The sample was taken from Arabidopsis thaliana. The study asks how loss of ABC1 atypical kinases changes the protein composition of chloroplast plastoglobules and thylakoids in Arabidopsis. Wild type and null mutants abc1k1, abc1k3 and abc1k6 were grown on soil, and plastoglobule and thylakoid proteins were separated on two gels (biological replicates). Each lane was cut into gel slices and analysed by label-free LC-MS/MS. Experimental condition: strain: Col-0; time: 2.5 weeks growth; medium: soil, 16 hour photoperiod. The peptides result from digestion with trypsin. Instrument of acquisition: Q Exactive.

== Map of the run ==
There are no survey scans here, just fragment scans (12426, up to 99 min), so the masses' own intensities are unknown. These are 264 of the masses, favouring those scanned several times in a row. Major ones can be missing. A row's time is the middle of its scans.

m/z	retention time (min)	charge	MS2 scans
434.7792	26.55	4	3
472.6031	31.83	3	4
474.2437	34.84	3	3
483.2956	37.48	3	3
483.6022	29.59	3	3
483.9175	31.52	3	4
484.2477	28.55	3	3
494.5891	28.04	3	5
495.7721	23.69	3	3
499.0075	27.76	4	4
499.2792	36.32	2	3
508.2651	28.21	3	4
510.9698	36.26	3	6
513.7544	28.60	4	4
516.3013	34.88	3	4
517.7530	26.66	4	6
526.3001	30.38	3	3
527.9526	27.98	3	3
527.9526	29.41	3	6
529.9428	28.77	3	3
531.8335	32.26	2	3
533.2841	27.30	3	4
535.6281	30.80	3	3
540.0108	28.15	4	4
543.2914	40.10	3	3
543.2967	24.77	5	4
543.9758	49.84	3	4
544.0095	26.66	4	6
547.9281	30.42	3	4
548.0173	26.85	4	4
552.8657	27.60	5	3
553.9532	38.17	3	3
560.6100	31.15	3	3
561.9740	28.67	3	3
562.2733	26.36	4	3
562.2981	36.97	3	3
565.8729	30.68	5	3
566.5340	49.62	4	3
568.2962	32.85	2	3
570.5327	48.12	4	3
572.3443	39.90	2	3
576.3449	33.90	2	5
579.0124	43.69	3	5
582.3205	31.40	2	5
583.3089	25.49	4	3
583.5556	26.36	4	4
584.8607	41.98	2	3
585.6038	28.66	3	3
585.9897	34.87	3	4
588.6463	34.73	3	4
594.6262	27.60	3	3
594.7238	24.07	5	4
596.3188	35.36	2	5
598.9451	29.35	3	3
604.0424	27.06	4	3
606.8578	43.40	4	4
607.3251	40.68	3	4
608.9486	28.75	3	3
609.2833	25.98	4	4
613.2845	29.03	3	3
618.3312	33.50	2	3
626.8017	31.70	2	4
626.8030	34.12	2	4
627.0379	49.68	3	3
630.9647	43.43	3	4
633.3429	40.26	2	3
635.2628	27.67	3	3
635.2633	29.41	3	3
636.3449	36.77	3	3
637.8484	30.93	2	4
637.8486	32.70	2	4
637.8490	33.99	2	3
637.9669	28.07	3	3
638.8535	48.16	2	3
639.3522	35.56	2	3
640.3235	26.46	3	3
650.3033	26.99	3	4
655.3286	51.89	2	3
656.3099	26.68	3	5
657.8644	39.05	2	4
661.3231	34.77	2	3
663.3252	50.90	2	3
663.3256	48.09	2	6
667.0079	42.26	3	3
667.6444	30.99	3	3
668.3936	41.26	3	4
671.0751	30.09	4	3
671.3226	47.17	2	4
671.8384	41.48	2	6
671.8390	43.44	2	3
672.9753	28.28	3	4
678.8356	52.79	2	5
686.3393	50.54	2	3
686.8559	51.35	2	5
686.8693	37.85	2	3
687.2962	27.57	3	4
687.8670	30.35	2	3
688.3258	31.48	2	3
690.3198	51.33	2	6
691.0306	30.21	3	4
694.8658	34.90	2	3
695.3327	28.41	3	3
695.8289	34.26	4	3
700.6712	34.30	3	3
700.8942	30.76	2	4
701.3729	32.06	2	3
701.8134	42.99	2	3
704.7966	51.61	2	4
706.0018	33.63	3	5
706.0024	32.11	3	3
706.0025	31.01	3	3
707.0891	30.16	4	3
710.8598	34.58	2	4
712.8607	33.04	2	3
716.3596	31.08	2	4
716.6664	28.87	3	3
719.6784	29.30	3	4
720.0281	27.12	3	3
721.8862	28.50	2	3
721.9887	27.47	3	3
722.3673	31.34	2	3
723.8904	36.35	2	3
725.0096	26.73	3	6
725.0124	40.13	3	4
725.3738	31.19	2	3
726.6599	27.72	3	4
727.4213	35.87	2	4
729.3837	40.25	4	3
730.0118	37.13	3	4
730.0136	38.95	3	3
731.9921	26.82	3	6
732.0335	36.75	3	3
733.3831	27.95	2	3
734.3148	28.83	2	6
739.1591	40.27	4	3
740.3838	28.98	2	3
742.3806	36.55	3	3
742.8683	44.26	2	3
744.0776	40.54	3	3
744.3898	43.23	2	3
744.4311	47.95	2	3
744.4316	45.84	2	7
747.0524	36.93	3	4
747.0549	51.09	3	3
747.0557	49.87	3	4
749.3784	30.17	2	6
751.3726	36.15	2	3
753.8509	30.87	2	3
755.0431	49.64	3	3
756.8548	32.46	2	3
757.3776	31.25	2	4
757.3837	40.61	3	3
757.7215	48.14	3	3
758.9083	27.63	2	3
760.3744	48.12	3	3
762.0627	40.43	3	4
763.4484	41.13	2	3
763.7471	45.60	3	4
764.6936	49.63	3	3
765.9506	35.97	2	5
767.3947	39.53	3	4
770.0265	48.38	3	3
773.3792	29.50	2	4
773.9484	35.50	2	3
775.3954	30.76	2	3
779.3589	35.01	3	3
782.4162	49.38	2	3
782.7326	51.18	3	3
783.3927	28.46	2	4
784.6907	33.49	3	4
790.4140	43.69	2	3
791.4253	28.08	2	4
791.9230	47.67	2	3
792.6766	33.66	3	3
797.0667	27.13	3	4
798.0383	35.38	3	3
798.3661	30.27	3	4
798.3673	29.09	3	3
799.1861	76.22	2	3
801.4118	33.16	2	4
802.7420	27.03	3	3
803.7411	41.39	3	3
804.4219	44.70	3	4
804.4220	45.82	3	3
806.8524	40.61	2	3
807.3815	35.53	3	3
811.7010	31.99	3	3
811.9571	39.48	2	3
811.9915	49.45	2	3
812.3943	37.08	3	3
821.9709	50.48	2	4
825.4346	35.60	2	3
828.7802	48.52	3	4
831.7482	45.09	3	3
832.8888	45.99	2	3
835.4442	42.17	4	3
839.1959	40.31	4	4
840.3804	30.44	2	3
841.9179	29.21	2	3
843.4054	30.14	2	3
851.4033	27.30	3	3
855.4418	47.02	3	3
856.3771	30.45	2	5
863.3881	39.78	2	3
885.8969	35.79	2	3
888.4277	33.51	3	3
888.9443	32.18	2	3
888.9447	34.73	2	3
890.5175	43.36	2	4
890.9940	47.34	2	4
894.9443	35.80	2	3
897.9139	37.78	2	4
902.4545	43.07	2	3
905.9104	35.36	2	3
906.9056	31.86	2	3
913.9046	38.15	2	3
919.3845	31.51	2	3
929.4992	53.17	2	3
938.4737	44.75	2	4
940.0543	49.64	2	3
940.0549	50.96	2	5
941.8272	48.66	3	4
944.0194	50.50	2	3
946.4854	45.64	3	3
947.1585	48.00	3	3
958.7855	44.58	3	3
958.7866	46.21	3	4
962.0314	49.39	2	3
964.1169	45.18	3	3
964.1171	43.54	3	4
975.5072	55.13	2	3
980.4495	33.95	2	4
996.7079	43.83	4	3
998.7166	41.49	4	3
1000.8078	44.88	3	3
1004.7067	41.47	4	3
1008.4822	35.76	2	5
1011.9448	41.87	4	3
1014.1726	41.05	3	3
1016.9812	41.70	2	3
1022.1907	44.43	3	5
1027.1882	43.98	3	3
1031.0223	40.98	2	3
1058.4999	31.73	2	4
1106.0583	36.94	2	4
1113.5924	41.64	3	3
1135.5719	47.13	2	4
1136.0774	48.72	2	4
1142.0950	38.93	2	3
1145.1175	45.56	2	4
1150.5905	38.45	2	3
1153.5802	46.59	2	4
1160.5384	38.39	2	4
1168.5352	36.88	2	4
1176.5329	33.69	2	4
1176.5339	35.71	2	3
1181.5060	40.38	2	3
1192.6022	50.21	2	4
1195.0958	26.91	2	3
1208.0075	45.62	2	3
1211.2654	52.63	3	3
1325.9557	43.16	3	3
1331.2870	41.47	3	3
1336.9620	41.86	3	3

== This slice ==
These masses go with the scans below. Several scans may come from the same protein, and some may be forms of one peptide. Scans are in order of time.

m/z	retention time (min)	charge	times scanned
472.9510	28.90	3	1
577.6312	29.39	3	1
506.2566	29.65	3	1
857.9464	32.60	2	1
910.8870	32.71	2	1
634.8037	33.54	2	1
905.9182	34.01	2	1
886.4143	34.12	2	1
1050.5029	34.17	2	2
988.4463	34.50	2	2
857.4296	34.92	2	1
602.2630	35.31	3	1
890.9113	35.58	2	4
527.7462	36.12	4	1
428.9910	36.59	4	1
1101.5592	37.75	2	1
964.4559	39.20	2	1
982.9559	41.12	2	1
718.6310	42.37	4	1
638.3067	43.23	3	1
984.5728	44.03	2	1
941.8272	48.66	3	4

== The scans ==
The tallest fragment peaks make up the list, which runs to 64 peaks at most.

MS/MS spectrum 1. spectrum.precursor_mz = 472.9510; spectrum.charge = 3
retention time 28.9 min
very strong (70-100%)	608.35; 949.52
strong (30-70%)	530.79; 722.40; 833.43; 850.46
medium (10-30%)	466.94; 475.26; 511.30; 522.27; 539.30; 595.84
Best match: ILLQVQNPHNIK
Estimated confidence: high
Matched peaks: 511.30 = y(4); 608.35 = y(5); 722.40 = y(6); 850.46 = y(7); 949.52 = y(8); 475.26 = y(8)++; 539.30 = y(9)++; 595.84 = y(10)++; 833.43 = y(7)-NH3; 530.79 = y(9)-NH3++

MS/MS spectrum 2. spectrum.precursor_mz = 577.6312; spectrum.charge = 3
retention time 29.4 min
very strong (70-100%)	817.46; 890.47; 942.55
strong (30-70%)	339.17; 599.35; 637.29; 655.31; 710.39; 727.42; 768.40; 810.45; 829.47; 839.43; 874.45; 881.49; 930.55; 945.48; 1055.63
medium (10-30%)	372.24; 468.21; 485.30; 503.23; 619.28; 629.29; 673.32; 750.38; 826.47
Best match: QQVESTLAM[Oxidation]QNLQPK
Estimated confidence: fairly high
Matched peaks: 485.30 = y(4); 599.35 = y(5); 727.42 = y(6); 874.45 = y(7); 945.48 = y(8); 673.32 = b(6); 710.39 = y(6)-NH3; 810.45 = y(7)-CH4SO; 881.49 = y(8)-CH4SO; 339.17 = b(3)-NH3; 468.21 = b(4)-NH3; 655.31 = b(6)-H2O; 768.40 = b(7)-H2O; 839.43 = b(8)-H2O; 503.23 = internal-M[Oxidation]QNL

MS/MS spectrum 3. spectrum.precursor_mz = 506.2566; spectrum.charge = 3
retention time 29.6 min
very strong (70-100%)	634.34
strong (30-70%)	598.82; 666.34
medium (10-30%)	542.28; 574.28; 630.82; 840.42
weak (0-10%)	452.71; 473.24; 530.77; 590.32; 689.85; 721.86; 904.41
Best match: GQAISRPPAWM[Oxidation]MR
Estimated confidence: low
Also possible: GQAISRPPAWMM[Oxidation]R [low]
Too few site-determining ions to place the modification firmly.
Matched peaks, taking the likeliest candidate: 904.41 = y(7); 452.71 = y(7)++; 530.77 = y(8)++; 574.28 = y(9)++; 630.82 = y(10)++; 666.34 = y(11)++; 840.42 = y(7)-CH4SO; 542.28 = y(9)-CH4SO++; 598.82 = y(10)-CH4SO++; 634.34 = y(11)-CH4SO++; 721.86 = y(12)-NH3++

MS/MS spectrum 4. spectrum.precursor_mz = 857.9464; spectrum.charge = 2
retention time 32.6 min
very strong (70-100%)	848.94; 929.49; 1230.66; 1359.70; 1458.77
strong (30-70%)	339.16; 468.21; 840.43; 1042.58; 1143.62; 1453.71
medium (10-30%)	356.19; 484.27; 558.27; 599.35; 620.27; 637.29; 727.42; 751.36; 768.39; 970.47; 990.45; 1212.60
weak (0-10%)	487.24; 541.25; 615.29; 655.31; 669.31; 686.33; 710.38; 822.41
Relative to scan 2, this peptide measures about 15.99 Da lighter. Recurring here: that scan's y(5) and y(6). Shifted by that mass: scan 2's y(8) to 929.49.
Best match: QQVESTLAMQNLQPK
Estimated confidence: high
Matched peaks: 599.35 = y(5); 727.42 = y(6); 929.49 = y(8); 1042.58 = y(9); 1143.62 = y(10); 1230.66 = y(11); 1359.70 = y(12); 1458.77 = y(13); 356.19 = b(3); 710.38 = y(6)-NH3; 468.21 = b(4)-NH3; 655.31 = b(6)-H2O; 768.39 = b(7)-H2O; 970.47 = b(9)-H2O; 1453.71 = b(13)-H2O; 848.94 = precursor-H2O++; 487.24 = internal-MQNL

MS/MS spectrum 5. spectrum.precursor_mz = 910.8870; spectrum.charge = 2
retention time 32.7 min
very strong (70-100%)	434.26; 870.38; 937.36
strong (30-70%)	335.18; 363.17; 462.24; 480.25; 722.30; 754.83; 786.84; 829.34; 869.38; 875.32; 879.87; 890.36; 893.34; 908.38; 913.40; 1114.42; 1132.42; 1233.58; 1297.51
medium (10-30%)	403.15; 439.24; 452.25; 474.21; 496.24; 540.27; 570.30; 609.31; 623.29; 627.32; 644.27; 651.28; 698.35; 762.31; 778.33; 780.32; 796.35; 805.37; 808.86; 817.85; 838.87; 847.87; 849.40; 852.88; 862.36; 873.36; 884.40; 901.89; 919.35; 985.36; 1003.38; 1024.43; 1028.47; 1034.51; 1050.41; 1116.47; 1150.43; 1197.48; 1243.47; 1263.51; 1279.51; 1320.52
Best match: EGPPVFEQPEM[Oxidation]TYEK and an aluminium ion in place of three protons (+23.958 Da), position not fixed by the fragments
Estimated confidence: low
Matched peaks: 540.27 = y(4); 913.40 = y(7); 817.85 = y(13)++; 480.25 = b(5); 627.32 = b(6); 780.32 = b(7); 908.38 = b(8); 849.40 = y(7)-CH4SO; 1024.43 = y(8)-NH3; 808.86 = y(13)-H2O++; 363.17 = b(4)-H2O; 462.24 = b(5)-H2O; 609.31 = b(6)-H2O; 762.31 = b(7)-H2O; 890.36 = b(8)-H2O; 1116.47 = b(10)-H2O; 1263.51 = b(11)-H2O; 452.25 = a(5); 901.89 = precursor-H2O++

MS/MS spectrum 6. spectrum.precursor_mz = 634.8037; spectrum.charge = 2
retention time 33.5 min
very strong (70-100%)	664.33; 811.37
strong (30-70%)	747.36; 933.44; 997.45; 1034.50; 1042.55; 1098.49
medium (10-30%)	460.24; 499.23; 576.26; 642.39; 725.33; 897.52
Best match: VATWM[Oxidation]GFSEPK
Estimated confidence: high
Matched peaks: 460.24 = y(4); 664.33 = y(6); 811.37 = y(7); 997.45 = y(8); 499.23 = y(8)++; 1098.49 = y(9); 1034.50 = y(9)-CH4SO; 576.26 = y(10)-H2O++

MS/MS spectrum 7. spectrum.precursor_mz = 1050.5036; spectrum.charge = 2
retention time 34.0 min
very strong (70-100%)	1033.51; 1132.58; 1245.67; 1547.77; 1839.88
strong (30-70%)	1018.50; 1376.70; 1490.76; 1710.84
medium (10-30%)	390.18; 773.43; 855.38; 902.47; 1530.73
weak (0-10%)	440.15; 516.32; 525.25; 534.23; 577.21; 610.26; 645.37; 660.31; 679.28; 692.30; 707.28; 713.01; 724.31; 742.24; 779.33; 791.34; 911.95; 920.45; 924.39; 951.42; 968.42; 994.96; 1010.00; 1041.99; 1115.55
Best match: LM[Oxidation]EYGNMLVMEQENVKR
Estimated confidence: high
Matched peaks: 516.32 = y(4); 645.37 = y(5); 773.43 = y(6); 902.47 = y(7); 1033.51 = y(8); 1132.58 = y(9); 1245.67 = y(10); 1376.70 = y(11); 1490.76 = y(12); 1547.77 = y(13); 1710.84 = y(14); 1839.88 = y(15); 920.45 = y(15)++; 610.26 = b(5); 968.42 = b(8); 1115.55 = y(9)-NH3; 1530.73 = y(13)-NH3; 707.28 = b(6)-NH3; 791.34 = b(7)-CH4SO; 1018.50 = precursor-CH4SO++; 1041.99 = precursor-NH3++; 440.15 = internal-M[Oxidation]EY

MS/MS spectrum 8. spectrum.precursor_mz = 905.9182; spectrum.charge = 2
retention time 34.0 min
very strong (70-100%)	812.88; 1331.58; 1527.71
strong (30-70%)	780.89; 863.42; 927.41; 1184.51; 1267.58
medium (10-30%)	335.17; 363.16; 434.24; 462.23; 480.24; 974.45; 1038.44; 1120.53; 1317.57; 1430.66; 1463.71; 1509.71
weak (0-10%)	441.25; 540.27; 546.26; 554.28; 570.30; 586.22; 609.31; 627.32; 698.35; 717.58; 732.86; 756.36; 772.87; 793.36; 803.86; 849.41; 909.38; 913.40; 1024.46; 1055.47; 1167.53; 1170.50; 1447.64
Best match: EGPPVFEQPEM[Oxidation]TYE[Methyl]K
Estimated confidence: low
Also possible: EGPPVFEQPE[Methyl]M[Oxidation]TYEK [low]
Too few site-determining ions to place the modification firmly.
Matched peaks, taking the likeliest candidate: 554.28 = y(4); 927.41 = y(7); 1055.47 = y(8); 1184.51 = y(9); 1331.58 = y(10); 1430.66 = y(11); 1527.71 = y(12); 812.88 = y(13)++; 480.24 = b(5); 627.32 = b(6); 756.36 = b(7); 1038.44 = y(8)-NH3; 1267.58 = y(10)-CH4SO; 1463.71 = y(12)-CH4SO; 1509.71 = y(12)-H2O; 780.89 = y(13)-CH4SO++; 363.16 = b(4)-H2O; 462.23 = b(5)-H2O; 609.31 = b(6)-H2O; 441.25 = internal-PPVF; 698.35 = internal-PPVFEQ

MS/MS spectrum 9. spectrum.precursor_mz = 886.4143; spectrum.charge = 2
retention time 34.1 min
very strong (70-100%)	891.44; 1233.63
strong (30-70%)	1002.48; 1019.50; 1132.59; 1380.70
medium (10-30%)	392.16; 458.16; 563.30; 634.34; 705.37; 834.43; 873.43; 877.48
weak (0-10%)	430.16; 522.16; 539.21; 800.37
Best match: GGNYM[Oxidation]TLQGEAASLTDK
Estimated confidence: high
Matched peaks: 563.30 = y(5); 634.34 = y(6); 705.37 = y(7); 834.43 = y(8); 891.44 = y(9); 1019.50 = y(10); 1132.59 = y(11); 1233.63 = y(12); 392.16 = b(4); 873.43 = y(9)-H2O; 1002.48 = y(10)-NH3; 522.16 = b(5)-NH3

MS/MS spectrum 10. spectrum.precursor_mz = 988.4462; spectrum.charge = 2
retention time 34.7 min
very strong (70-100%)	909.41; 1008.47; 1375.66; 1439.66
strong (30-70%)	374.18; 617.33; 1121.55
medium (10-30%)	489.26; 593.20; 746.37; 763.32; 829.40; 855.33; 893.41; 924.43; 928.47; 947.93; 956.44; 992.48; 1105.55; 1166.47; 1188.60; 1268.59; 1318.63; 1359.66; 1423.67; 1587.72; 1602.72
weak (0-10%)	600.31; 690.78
Relative to scan 7, this peptide measures about 124.11 Da lighter. Moved by the same mass: scan 7's y(8) to 909.41 (y(7) here), y(9) to 1008.47 (y(8) here), y(10) to 1121.55 (y(9) here).
Best match: LMEYGNM[Oxidation]LVM[Dioxidation]EQENVK
Estimated confidence: fairly high
Matched peaks: 489.26 = y(4); 617.33 = y(5); 746.37 = y(6); 909.41 = y(7); 1008.47 = y(8); 1121.55 = y(9); 1268.59 = y(10); 1439.66 = y(12); 1602.72 = y(13); 374.18 = b(3); 855.33 = b(7); 600.31 = y(5)-NH3; 1318.63 = y(11)-CH4SO; 1375.66 = y(12)-CH4SO

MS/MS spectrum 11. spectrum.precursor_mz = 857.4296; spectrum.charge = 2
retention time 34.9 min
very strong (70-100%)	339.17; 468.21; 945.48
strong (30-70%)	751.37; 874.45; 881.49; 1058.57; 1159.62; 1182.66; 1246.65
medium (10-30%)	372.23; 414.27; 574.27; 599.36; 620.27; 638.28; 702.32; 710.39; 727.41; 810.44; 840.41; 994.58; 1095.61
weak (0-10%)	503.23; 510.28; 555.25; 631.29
Against scan 2, this peptide measures about 17.03 Da lighter. The peaks in common include that scan's y(6), y(7) and y(8).
Best match: [Gln->pyro-Glu]-QQVESTLAM[Oxidation]QNLQPK
Estimated confidence: high
Matched peaks: 727.41 = y(6); 874.45 = y(7); 945.48 = y(8); 1058.57 = y(9); 1159.62 = y(10); 1246.65 = y(11); 339.17 = b(3); 468.21 = b(4); 555.25 = b(5); 840.41 = b(8); 710.39 = y(6)-NH3; 881.49 = y(8)-CH4SO; 994.58 = y(9)-CH4SO; 1095.61 = y(10)-CH4SO; 638.28 = b(6)-H2O; 751.37 = b(7)-H2O; 503.23 = internal-M[Oxidation]QNL

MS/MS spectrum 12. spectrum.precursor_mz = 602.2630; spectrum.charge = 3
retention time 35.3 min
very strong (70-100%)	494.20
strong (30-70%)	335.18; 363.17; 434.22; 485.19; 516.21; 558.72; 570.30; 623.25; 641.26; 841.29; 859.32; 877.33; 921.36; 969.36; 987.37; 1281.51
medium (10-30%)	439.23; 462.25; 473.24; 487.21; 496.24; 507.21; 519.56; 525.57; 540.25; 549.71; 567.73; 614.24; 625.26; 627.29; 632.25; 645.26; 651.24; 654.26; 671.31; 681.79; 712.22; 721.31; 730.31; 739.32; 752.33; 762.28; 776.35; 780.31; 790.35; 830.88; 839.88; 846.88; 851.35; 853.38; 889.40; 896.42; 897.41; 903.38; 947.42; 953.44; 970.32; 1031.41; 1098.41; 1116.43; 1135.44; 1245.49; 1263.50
Best match: EGPPVFEQPEMTYEK with an aluminium ion in place of three protons (+23.958 Da) (unlocalised)
Estimated confidence: low
Matched peaks: 671.31 = y(5); 897.41 = y(7); 780.31 = b(7); 654.26 = y(10)-H2O++; 752.33 = y(12)-H2O++; 363.17 = b(4)-H2O

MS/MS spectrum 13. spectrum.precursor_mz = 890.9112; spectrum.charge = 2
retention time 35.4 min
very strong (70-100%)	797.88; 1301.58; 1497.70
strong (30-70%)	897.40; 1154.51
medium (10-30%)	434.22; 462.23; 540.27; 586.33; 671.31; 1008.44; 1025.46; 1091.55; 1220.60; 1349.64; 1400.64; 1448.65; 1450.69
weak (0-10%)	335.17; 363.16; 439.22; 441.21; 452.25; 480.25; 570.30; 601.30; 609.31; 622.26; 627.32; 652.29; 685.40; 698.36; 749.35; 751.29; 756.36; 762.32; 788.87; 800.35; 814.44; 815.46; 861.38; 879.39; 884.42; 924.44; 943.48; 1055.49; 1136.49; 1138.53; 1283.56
Best match: EGPPVFEQPEMTYEK
Estimated confidence: high
Matched peaks: 439.22 = y(3); 540.27 = y(4); 671.31 = y(5); 800.35 = y(6); 897.40 = y(7); 1025.46 = y(8); 1154.51 = y(9); 1301.58 = y(10); 1400.64 = y(11); 1497.70 = y(12); 749.35 = y(12)++; 797.88 = y(13)++; 480.25 = b(5); 627.32 = b(6); 756.36 = b(7); 884.42 = b(8); 1008.44 = y(8)-NH3; 1136.49 = y(9)-H2O; 1283.56 = y(10)-H2O; 788.87 = y(13)-H2O++; 363.16 = b(4)-H2O; 462.23 = b(5)-H2O; 609.31 = b(6)-H2O; 452.25 = a(5); 570.30 = internal-PPVFE; 601.30 = internal-PVFEQ; 622.26 = internal-PEMTY
Looks chimeric with: GTGITEEFEEVPVQSR, 2+, precursor 889.44. Ions: 586.33 = y(5); 685.40 = y(6); 814.44 = y(7); 943.48 = y(8)

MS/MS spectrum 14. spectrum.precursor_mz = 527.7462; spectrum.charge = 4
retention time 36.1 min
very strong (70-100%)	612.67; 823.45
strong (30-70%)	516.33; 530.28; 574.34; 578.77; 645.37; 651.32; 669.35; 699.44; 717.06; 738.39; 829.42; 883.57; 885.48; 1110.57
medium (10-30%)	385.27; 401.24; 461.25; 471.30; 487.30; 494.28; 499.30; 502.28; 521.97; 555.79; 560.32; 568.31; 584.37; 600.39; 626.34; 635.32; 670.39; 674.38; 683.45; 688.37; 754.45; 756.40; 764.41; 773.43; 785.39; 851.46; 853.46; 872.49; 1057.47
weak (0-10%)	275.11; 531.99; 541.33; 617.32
Best match: LMEYGNMLVMEQENVKR with an aluminium ion in place of three protons (+23.958 Da); the site is not settled
Estimated confidence: low
Matched peaks: 516.33 = y(4); 645.37 = y(5); 773.43 = y(6); 1057.47 = y(8); 578.77 = y(9)++; 635.32 = y(10)++; 499.30 = y(4)-NH3; 756.40 = y(6)-NH3

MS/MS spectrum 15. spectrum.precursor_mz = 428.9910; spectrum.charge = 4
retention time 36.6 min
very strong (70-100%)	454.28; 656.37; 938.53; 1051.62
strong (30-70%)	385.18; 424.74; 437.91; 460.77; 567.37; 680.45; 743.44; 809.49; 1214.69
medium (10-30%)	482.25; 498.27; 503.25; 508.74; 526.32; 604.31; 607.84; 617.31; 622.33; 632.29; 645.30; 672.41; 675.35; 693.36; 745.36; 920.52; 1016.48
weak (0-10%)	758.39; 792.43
Best match: WSKPYIEEIIHAVK
Estimated confidence: high
Matched peaks: 454.28 = y(4); 567.37 = y(5); 680.45 = y(6); 809.49 = y(7); 938.53 = y(8); 1051.62 = y(9); 526.32 = y(9)++; 1214.69 = y(10); 607.84 = y(10)++; 656.37 = y(11)++; 437.91 = y(11)+++; 920.52 = y(8)-H2O; 460.77 = y(8)-H2O++; 385.18 = b(3)-NH3; 645.30 = b(5)-NH3; 758.39 = b(6)-NH3; 1016.48 = b(8)-NH3; 508.74 = b(8)-NH3++; 424.74 = precursor-NH3++++; 503.25 = internal-PYIE; 632.29 = internal-PYIEE

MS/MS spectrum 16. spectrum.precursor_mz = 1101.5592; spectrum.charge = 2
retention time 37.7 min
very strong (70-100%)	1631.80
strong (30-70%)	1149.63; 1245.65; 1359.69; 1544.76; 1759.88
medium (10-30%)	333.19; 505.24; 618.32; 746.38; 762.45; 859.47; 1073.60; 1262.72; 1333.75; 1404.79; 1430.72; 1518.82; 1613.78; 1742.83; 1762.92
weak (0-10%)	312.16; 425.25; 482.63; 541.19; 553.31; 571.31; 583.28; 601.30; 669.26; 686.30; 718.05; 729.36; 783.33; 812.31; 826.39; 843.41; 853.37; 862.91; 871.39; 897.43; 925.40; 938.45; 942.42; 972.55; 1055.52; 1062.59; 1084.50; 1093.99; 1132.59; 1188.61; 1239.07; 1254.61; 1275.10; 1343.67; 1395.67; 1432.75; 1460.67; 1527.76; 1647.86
Best match: LESIQSNANGDTLLQLGDGTR
Estimated confidence: high
Matched peaks: 333.19 = y(3); 505.24 = y(5); 618.32 = y(6); 746.38 = y(7); 859.47 = y(8); 972.55 = y(9); 1073.60 = y(10); 1188.61 = y(11); 1245.65 = y(12); 1359.69 = y(13); 1430.72 = y(14); 1544.76 = y(15); 1631.80 = y(16); 1759.88 = y(17); 571.31 = b(5); 843.41 = b(8); 1343.67 = b(13); 601.30 = y(6)-NH3; 729.36 = y(7)-NH3; 1527.76 = y(15)-NH3; 1613.78 = y(16)-H2O; 1742.83 = y(17)-NH3; 312.16 = b(3)-H2O; 425.25 = b(4)-H2O; 553.31 = b(5)-H2O; 826.39 = b(8)-NH3

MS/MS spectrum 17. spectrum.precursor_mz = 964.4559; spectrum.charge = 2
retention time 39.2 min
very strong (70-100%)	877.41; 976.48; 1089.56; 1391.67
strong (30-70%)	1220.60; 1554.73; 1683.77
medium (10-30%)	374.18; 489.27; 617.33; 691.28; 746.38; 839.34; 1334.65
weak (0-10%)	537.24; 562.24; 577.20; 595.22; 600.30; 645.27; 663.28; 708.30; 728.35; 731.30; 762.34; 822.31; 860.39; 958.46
Against scan 10, this peptide measures about 47.98 Da lighter. Recurring here: scan 10's b(3), y(4), y(5) and y(6). Shifted by that mass: scan 10's y(10) to 1220.60, y(12) to 1391.67, y(13) to 1554.73.
Best match: LMEYGNMLVMEQENVK
Estimated confidence: high
Matched peaks: 489.27 = y(4); 617.33 = y(5); 746.38 = y(6); 877.41 = y(7); 976.48 = y(8); 1089.56 = y(9); 1220.60 = y(10); 1334.65 = y(11); 1391.67 = y(12); 1554.73 = y(13); 1683.77 = y(14); 374.18 = b(3); 537.24 = b(4); 708.30 = b(6); 839.34 = b(7); 600.30 = y(5)-NH3; 728.35 = y(6)-H2O; 860.39 = y(7)-NH3; 958.46 = y(8)-H2O; 691.28 = b(6)-NH3; 822.31 = b(7)-NH3

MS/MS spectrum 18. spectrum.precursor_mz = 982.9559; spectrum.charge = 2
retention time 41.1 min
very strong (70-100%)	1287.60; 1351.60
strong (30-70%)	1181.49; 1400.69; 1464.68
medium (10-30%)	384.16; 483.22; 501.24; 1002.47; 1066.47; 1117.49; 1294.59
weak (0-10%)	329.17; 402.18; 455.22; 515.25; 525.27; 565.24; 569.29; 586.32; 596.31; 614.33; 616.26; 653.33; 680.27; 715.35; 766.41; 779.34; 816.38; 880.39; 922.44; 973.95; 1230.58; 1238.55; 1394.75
Best match: GTGADVIGLDWTVDM[Oxidation]ADGR
Estimated confidence: high
Matched peaks: 565.24 = y(5); 680.27 = y(6); 779.34 = y(7); 880.39 = y(8); 1066.47 = y(9); 1181.49 = y(10); 1294.59 = y(11); 1351.60 = y(12); 1464.68 = y(13); 1400.69 = b(14); 501.24 = y(5)-CH4SO; 816.38 = y(8)-CH4SO; 1002.47 = y(9)-CH4SO; 1230.58 = y(11)-CH4SO; 1287.60 = y(12)-CH4SO; 384.16 = b(5)-H2O; 483.22 = b(6)-H2O; 596.31 = b(7)-H2O; 653.33 = b(8)-H2O; 766.41 = b(9)-H2O; 973.95 = precursor-H2O++

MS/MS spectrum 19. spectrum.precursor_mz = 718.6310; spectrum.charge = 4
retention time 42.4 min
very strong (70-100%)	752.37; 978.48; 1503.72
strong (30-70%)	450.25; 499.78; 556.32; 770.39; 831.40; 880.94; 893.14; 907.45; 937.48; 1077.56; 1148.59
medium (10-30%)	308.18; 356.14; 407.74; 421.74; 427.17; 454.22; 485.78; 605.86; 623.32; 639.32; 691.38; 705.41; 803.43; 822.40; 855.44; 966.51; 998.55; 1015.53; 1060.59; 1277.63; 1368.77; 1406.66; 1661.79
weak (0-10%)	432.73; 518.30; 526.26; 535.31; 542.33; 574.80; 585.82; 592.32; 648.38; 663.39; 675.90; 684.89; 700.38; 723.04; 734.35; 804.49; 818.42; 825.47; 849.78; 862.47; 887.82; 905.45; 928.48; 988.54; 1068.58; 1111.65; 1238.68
Best match: GHILNLGHGVLVGTPEEAVAHFFETAR
Estimated confidence: high
Matched peaks: 623.32 = y(5); 770.39 = y(6); 907.45 = y(7); 454.22 = y(7)++; 978.48 = y(8); 1077.56 = y(9); 1148.59 = y(10); 574.80 = y(10)++; 1277.63 = y(11); 639.32 = y(11)++; 1406.66 = y(12); 1503.72 = y(13); 752.37 = y(13)++; 1661.79 = y(15); 831.40 = y(15)++; 880.94 = y(16)++; 937.48 = y(17)++; 1015.53 = y(19)++; 723.04 = y(20)+++; 855.44 = y(24)+++; 893.14 = y(25)+++; 308.18 = b(3); 648.38 = b(6); 705.41 = b(7); 421.74 = b(8)++; 450.25 = b(9)++; 998.55 = b(10); 499.78 = b(10)++; 1111.65 = b(11); 556.32 = b(11)++; 605.86 = b(12)++; 1368.77 = b(14); 684.89 = b(14)++; 862.47 = b(17)++; 822.40 = y(15)-H2O++; 928.48 = y(17)-H2O++; 675.90 = b(14)-H2O++

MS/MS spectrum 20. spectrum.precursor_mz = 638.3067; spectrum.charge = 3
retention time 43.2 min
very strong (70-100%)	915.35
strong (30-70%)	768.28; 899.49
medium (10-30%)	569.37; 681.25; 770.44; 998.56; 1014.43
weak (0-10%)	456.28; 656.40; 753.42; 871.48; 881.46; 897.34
Best match: VRFGLYYVDYNDNM[Oxidation]K
Estimated confidence: low
Matched peaks: 915.35 = y(7); 1014.43 = y(8); 899.49 = b(7); 998.56 = b(8); 897.34 = y(7)-H2O; 881.46 = b(7)-H2O; 871.48 = a(7)

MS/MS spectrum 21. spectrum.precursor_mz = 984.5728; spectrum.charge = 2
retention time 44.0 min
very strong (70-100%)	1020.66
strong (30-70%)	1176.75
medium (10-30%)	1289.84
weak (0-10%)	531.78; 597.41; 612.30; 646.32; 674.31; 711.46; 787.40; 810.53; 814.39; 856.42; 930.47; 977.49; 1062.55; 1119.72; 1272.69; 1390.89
Best match: TFASGNTLGVPLVNPLLVR
Estimated confidence: fairly high
Matched peaks: 597.41 = y(5); 711.46 = y(6); 810.53 = y(7); 1020.66 = y(9); 1119.72 = y(10); 1176.75 = y(11); 1289.84 = y(12); 1390.89 = y(13); 930.47 = b(10)-H2O

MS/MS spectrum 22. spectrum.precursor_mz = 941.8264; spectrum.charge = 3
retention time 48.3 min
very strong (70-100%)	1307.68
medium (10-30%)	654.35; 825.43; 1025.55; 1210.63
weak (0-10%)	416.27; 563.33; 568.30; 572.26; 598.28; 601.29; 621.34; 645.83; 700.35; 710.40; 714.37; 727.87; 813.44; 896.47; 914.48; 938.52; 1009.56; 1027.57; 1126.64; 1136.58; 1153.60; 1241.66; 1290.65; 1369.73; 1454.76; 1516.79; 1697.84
Best match: IKDEDIVTLVDQFPGQSIDFFGALR
Estimated confidence: high
Matched peaks: 416.27 = y(4); 563.33 = y(5); 710.40 = y(6); 825.43 = y(7); 938.52 = y(8); 1025.55 = y(9); 1153.60 = y(10); 1210.63 = y(11); 1307.68 = y(12); 654.35 = y(12)++; 1454.76 = y(13); 727.87 = y(13)++; 1697.84 = y(15); 601.29 = b(5); 714.37 = b(6); 813.44 = b(7); 914.48 = b(8); 1027.57 = b(9); 1126.64 = b(10); 1241.66 = b(11); 621.34 = b(11)++; 1369.73 = b(12); 1516.79 = b(13); 1136.58 = y(10)-NH3; 568.30 = y(10)-H2O++; 1290.65 = y(12)-NH3; 645.83 = y(12)-NH3++; 896.47 = b(8)-H2O; 1009.56 = b(9)-H2O; 598.28 = internal-PGQSID

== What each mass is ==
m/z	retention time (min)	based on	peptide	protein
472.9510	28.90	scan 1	ILLQVQNPHNIK	ADNT1
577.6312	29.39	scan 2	QQVESTLAM[Oxidation]QNLQPK	ALB3
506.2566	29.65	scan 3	GQAISRPPAWM[Oxidation]MR (site uncertain)	HEME1
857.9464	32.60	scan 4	QQVESTLAMQNLQPK	ALB3
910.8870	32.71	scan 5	EGPPVFEQPEM[Oxidation]TYEK + an aluminium ion in place of three protons (+23.958 Da) (site open) (only a guess)	RCA, if the peptide is right
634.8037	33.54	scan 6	VATWM[Oxidation]GFSEPK	CTF2A (Q9ZSN8)
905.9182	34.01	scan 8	EGPPVFEQPEM[Oxidation]TYE[Methyl]K (only a guess)	RCA, if the peptide is right
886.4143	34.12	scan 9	GGNYM[Oxidation]TLQGEAASLTDK	Zinc-binding dehydrogenase, putative (Q8LBA4)
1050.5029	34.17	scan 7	LM[Oxidation]EYGNMLVMEQENVKR	RCA
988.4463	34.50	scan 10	LMEYGNM[Oxidation]LVM[Dioxidation]EQENVK	RCA
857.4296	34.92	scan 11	[Gln->pyro-Glu]-QQVESTLAM[Oxidation]QNLQPK	ALB3
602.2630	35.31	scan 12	EGPPVFEQPEMTYEK + an aluminium ion in place of three protons (+23.958 Da) (site open) (only a guess)	RCA, if the peptide is right
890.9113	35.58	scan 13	EGPPVFEQPEMTYEK	RCA
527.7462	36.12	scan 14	LMEYGNMLVMEQENVKR and an aluminium ion in place of three protons (+23.958 Da), position not fixed by the fragments (only a guess)	RCA, if the peptide is right
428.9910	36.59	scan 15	WSKPYIEEIIHAVK	HEME1
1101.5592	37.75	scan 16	LESIQSNANGDTLLQLGDGTR	CTF2A (Q9ZSN8)
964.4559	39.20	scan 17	LMEYGNMLVMEQENVK	RCA
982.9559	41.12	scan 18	GTGADVIGLDWTVDM[Oxidation]ADGR	HEME1
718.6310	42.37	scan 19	GHILNLGHGVLVGTPEEAVAHFFETAR	HEME1
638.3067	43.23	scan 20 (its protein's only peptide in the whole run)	VRFGLYYVDYNDNM[Oxidation]K (uncertain)	BGLU33, if the peptide is right (rests on one peptide)
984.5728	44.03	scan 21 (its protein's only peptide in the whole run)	TFASGNTLGVPLVNPLLVR	LCAT1 (rests on one peptide)
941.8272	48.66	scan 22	IKDEDIVTLVDQFPGQSIDFFGALR	RCA

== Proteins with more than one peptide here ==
- Scans 3, 15, 18 and 19: 4 peptides of Uroporphyrinogen decarboxylase 1, chloroplastic (HEME1, Q93ZB6). These scans cover residues 68-80, 274-287, 311-329 and 369-395 of its 418 residues.
- Scans 6 and 16: 2 peptides of CTF2A (Q9ZSN8). These scans cover residues 176-196 and 212-222 of its 449 residues.
- Scans 7, 10, 13, 17 and 22: 4 peptides of Ribulose bisphosphate carboxylase/oxygenase activase, chloroplastic (RCA, P10896). These scans cover residues 325-349 and 378-409 of its 474 residues. Scans 5, 8, 12 and 14 may belong here too.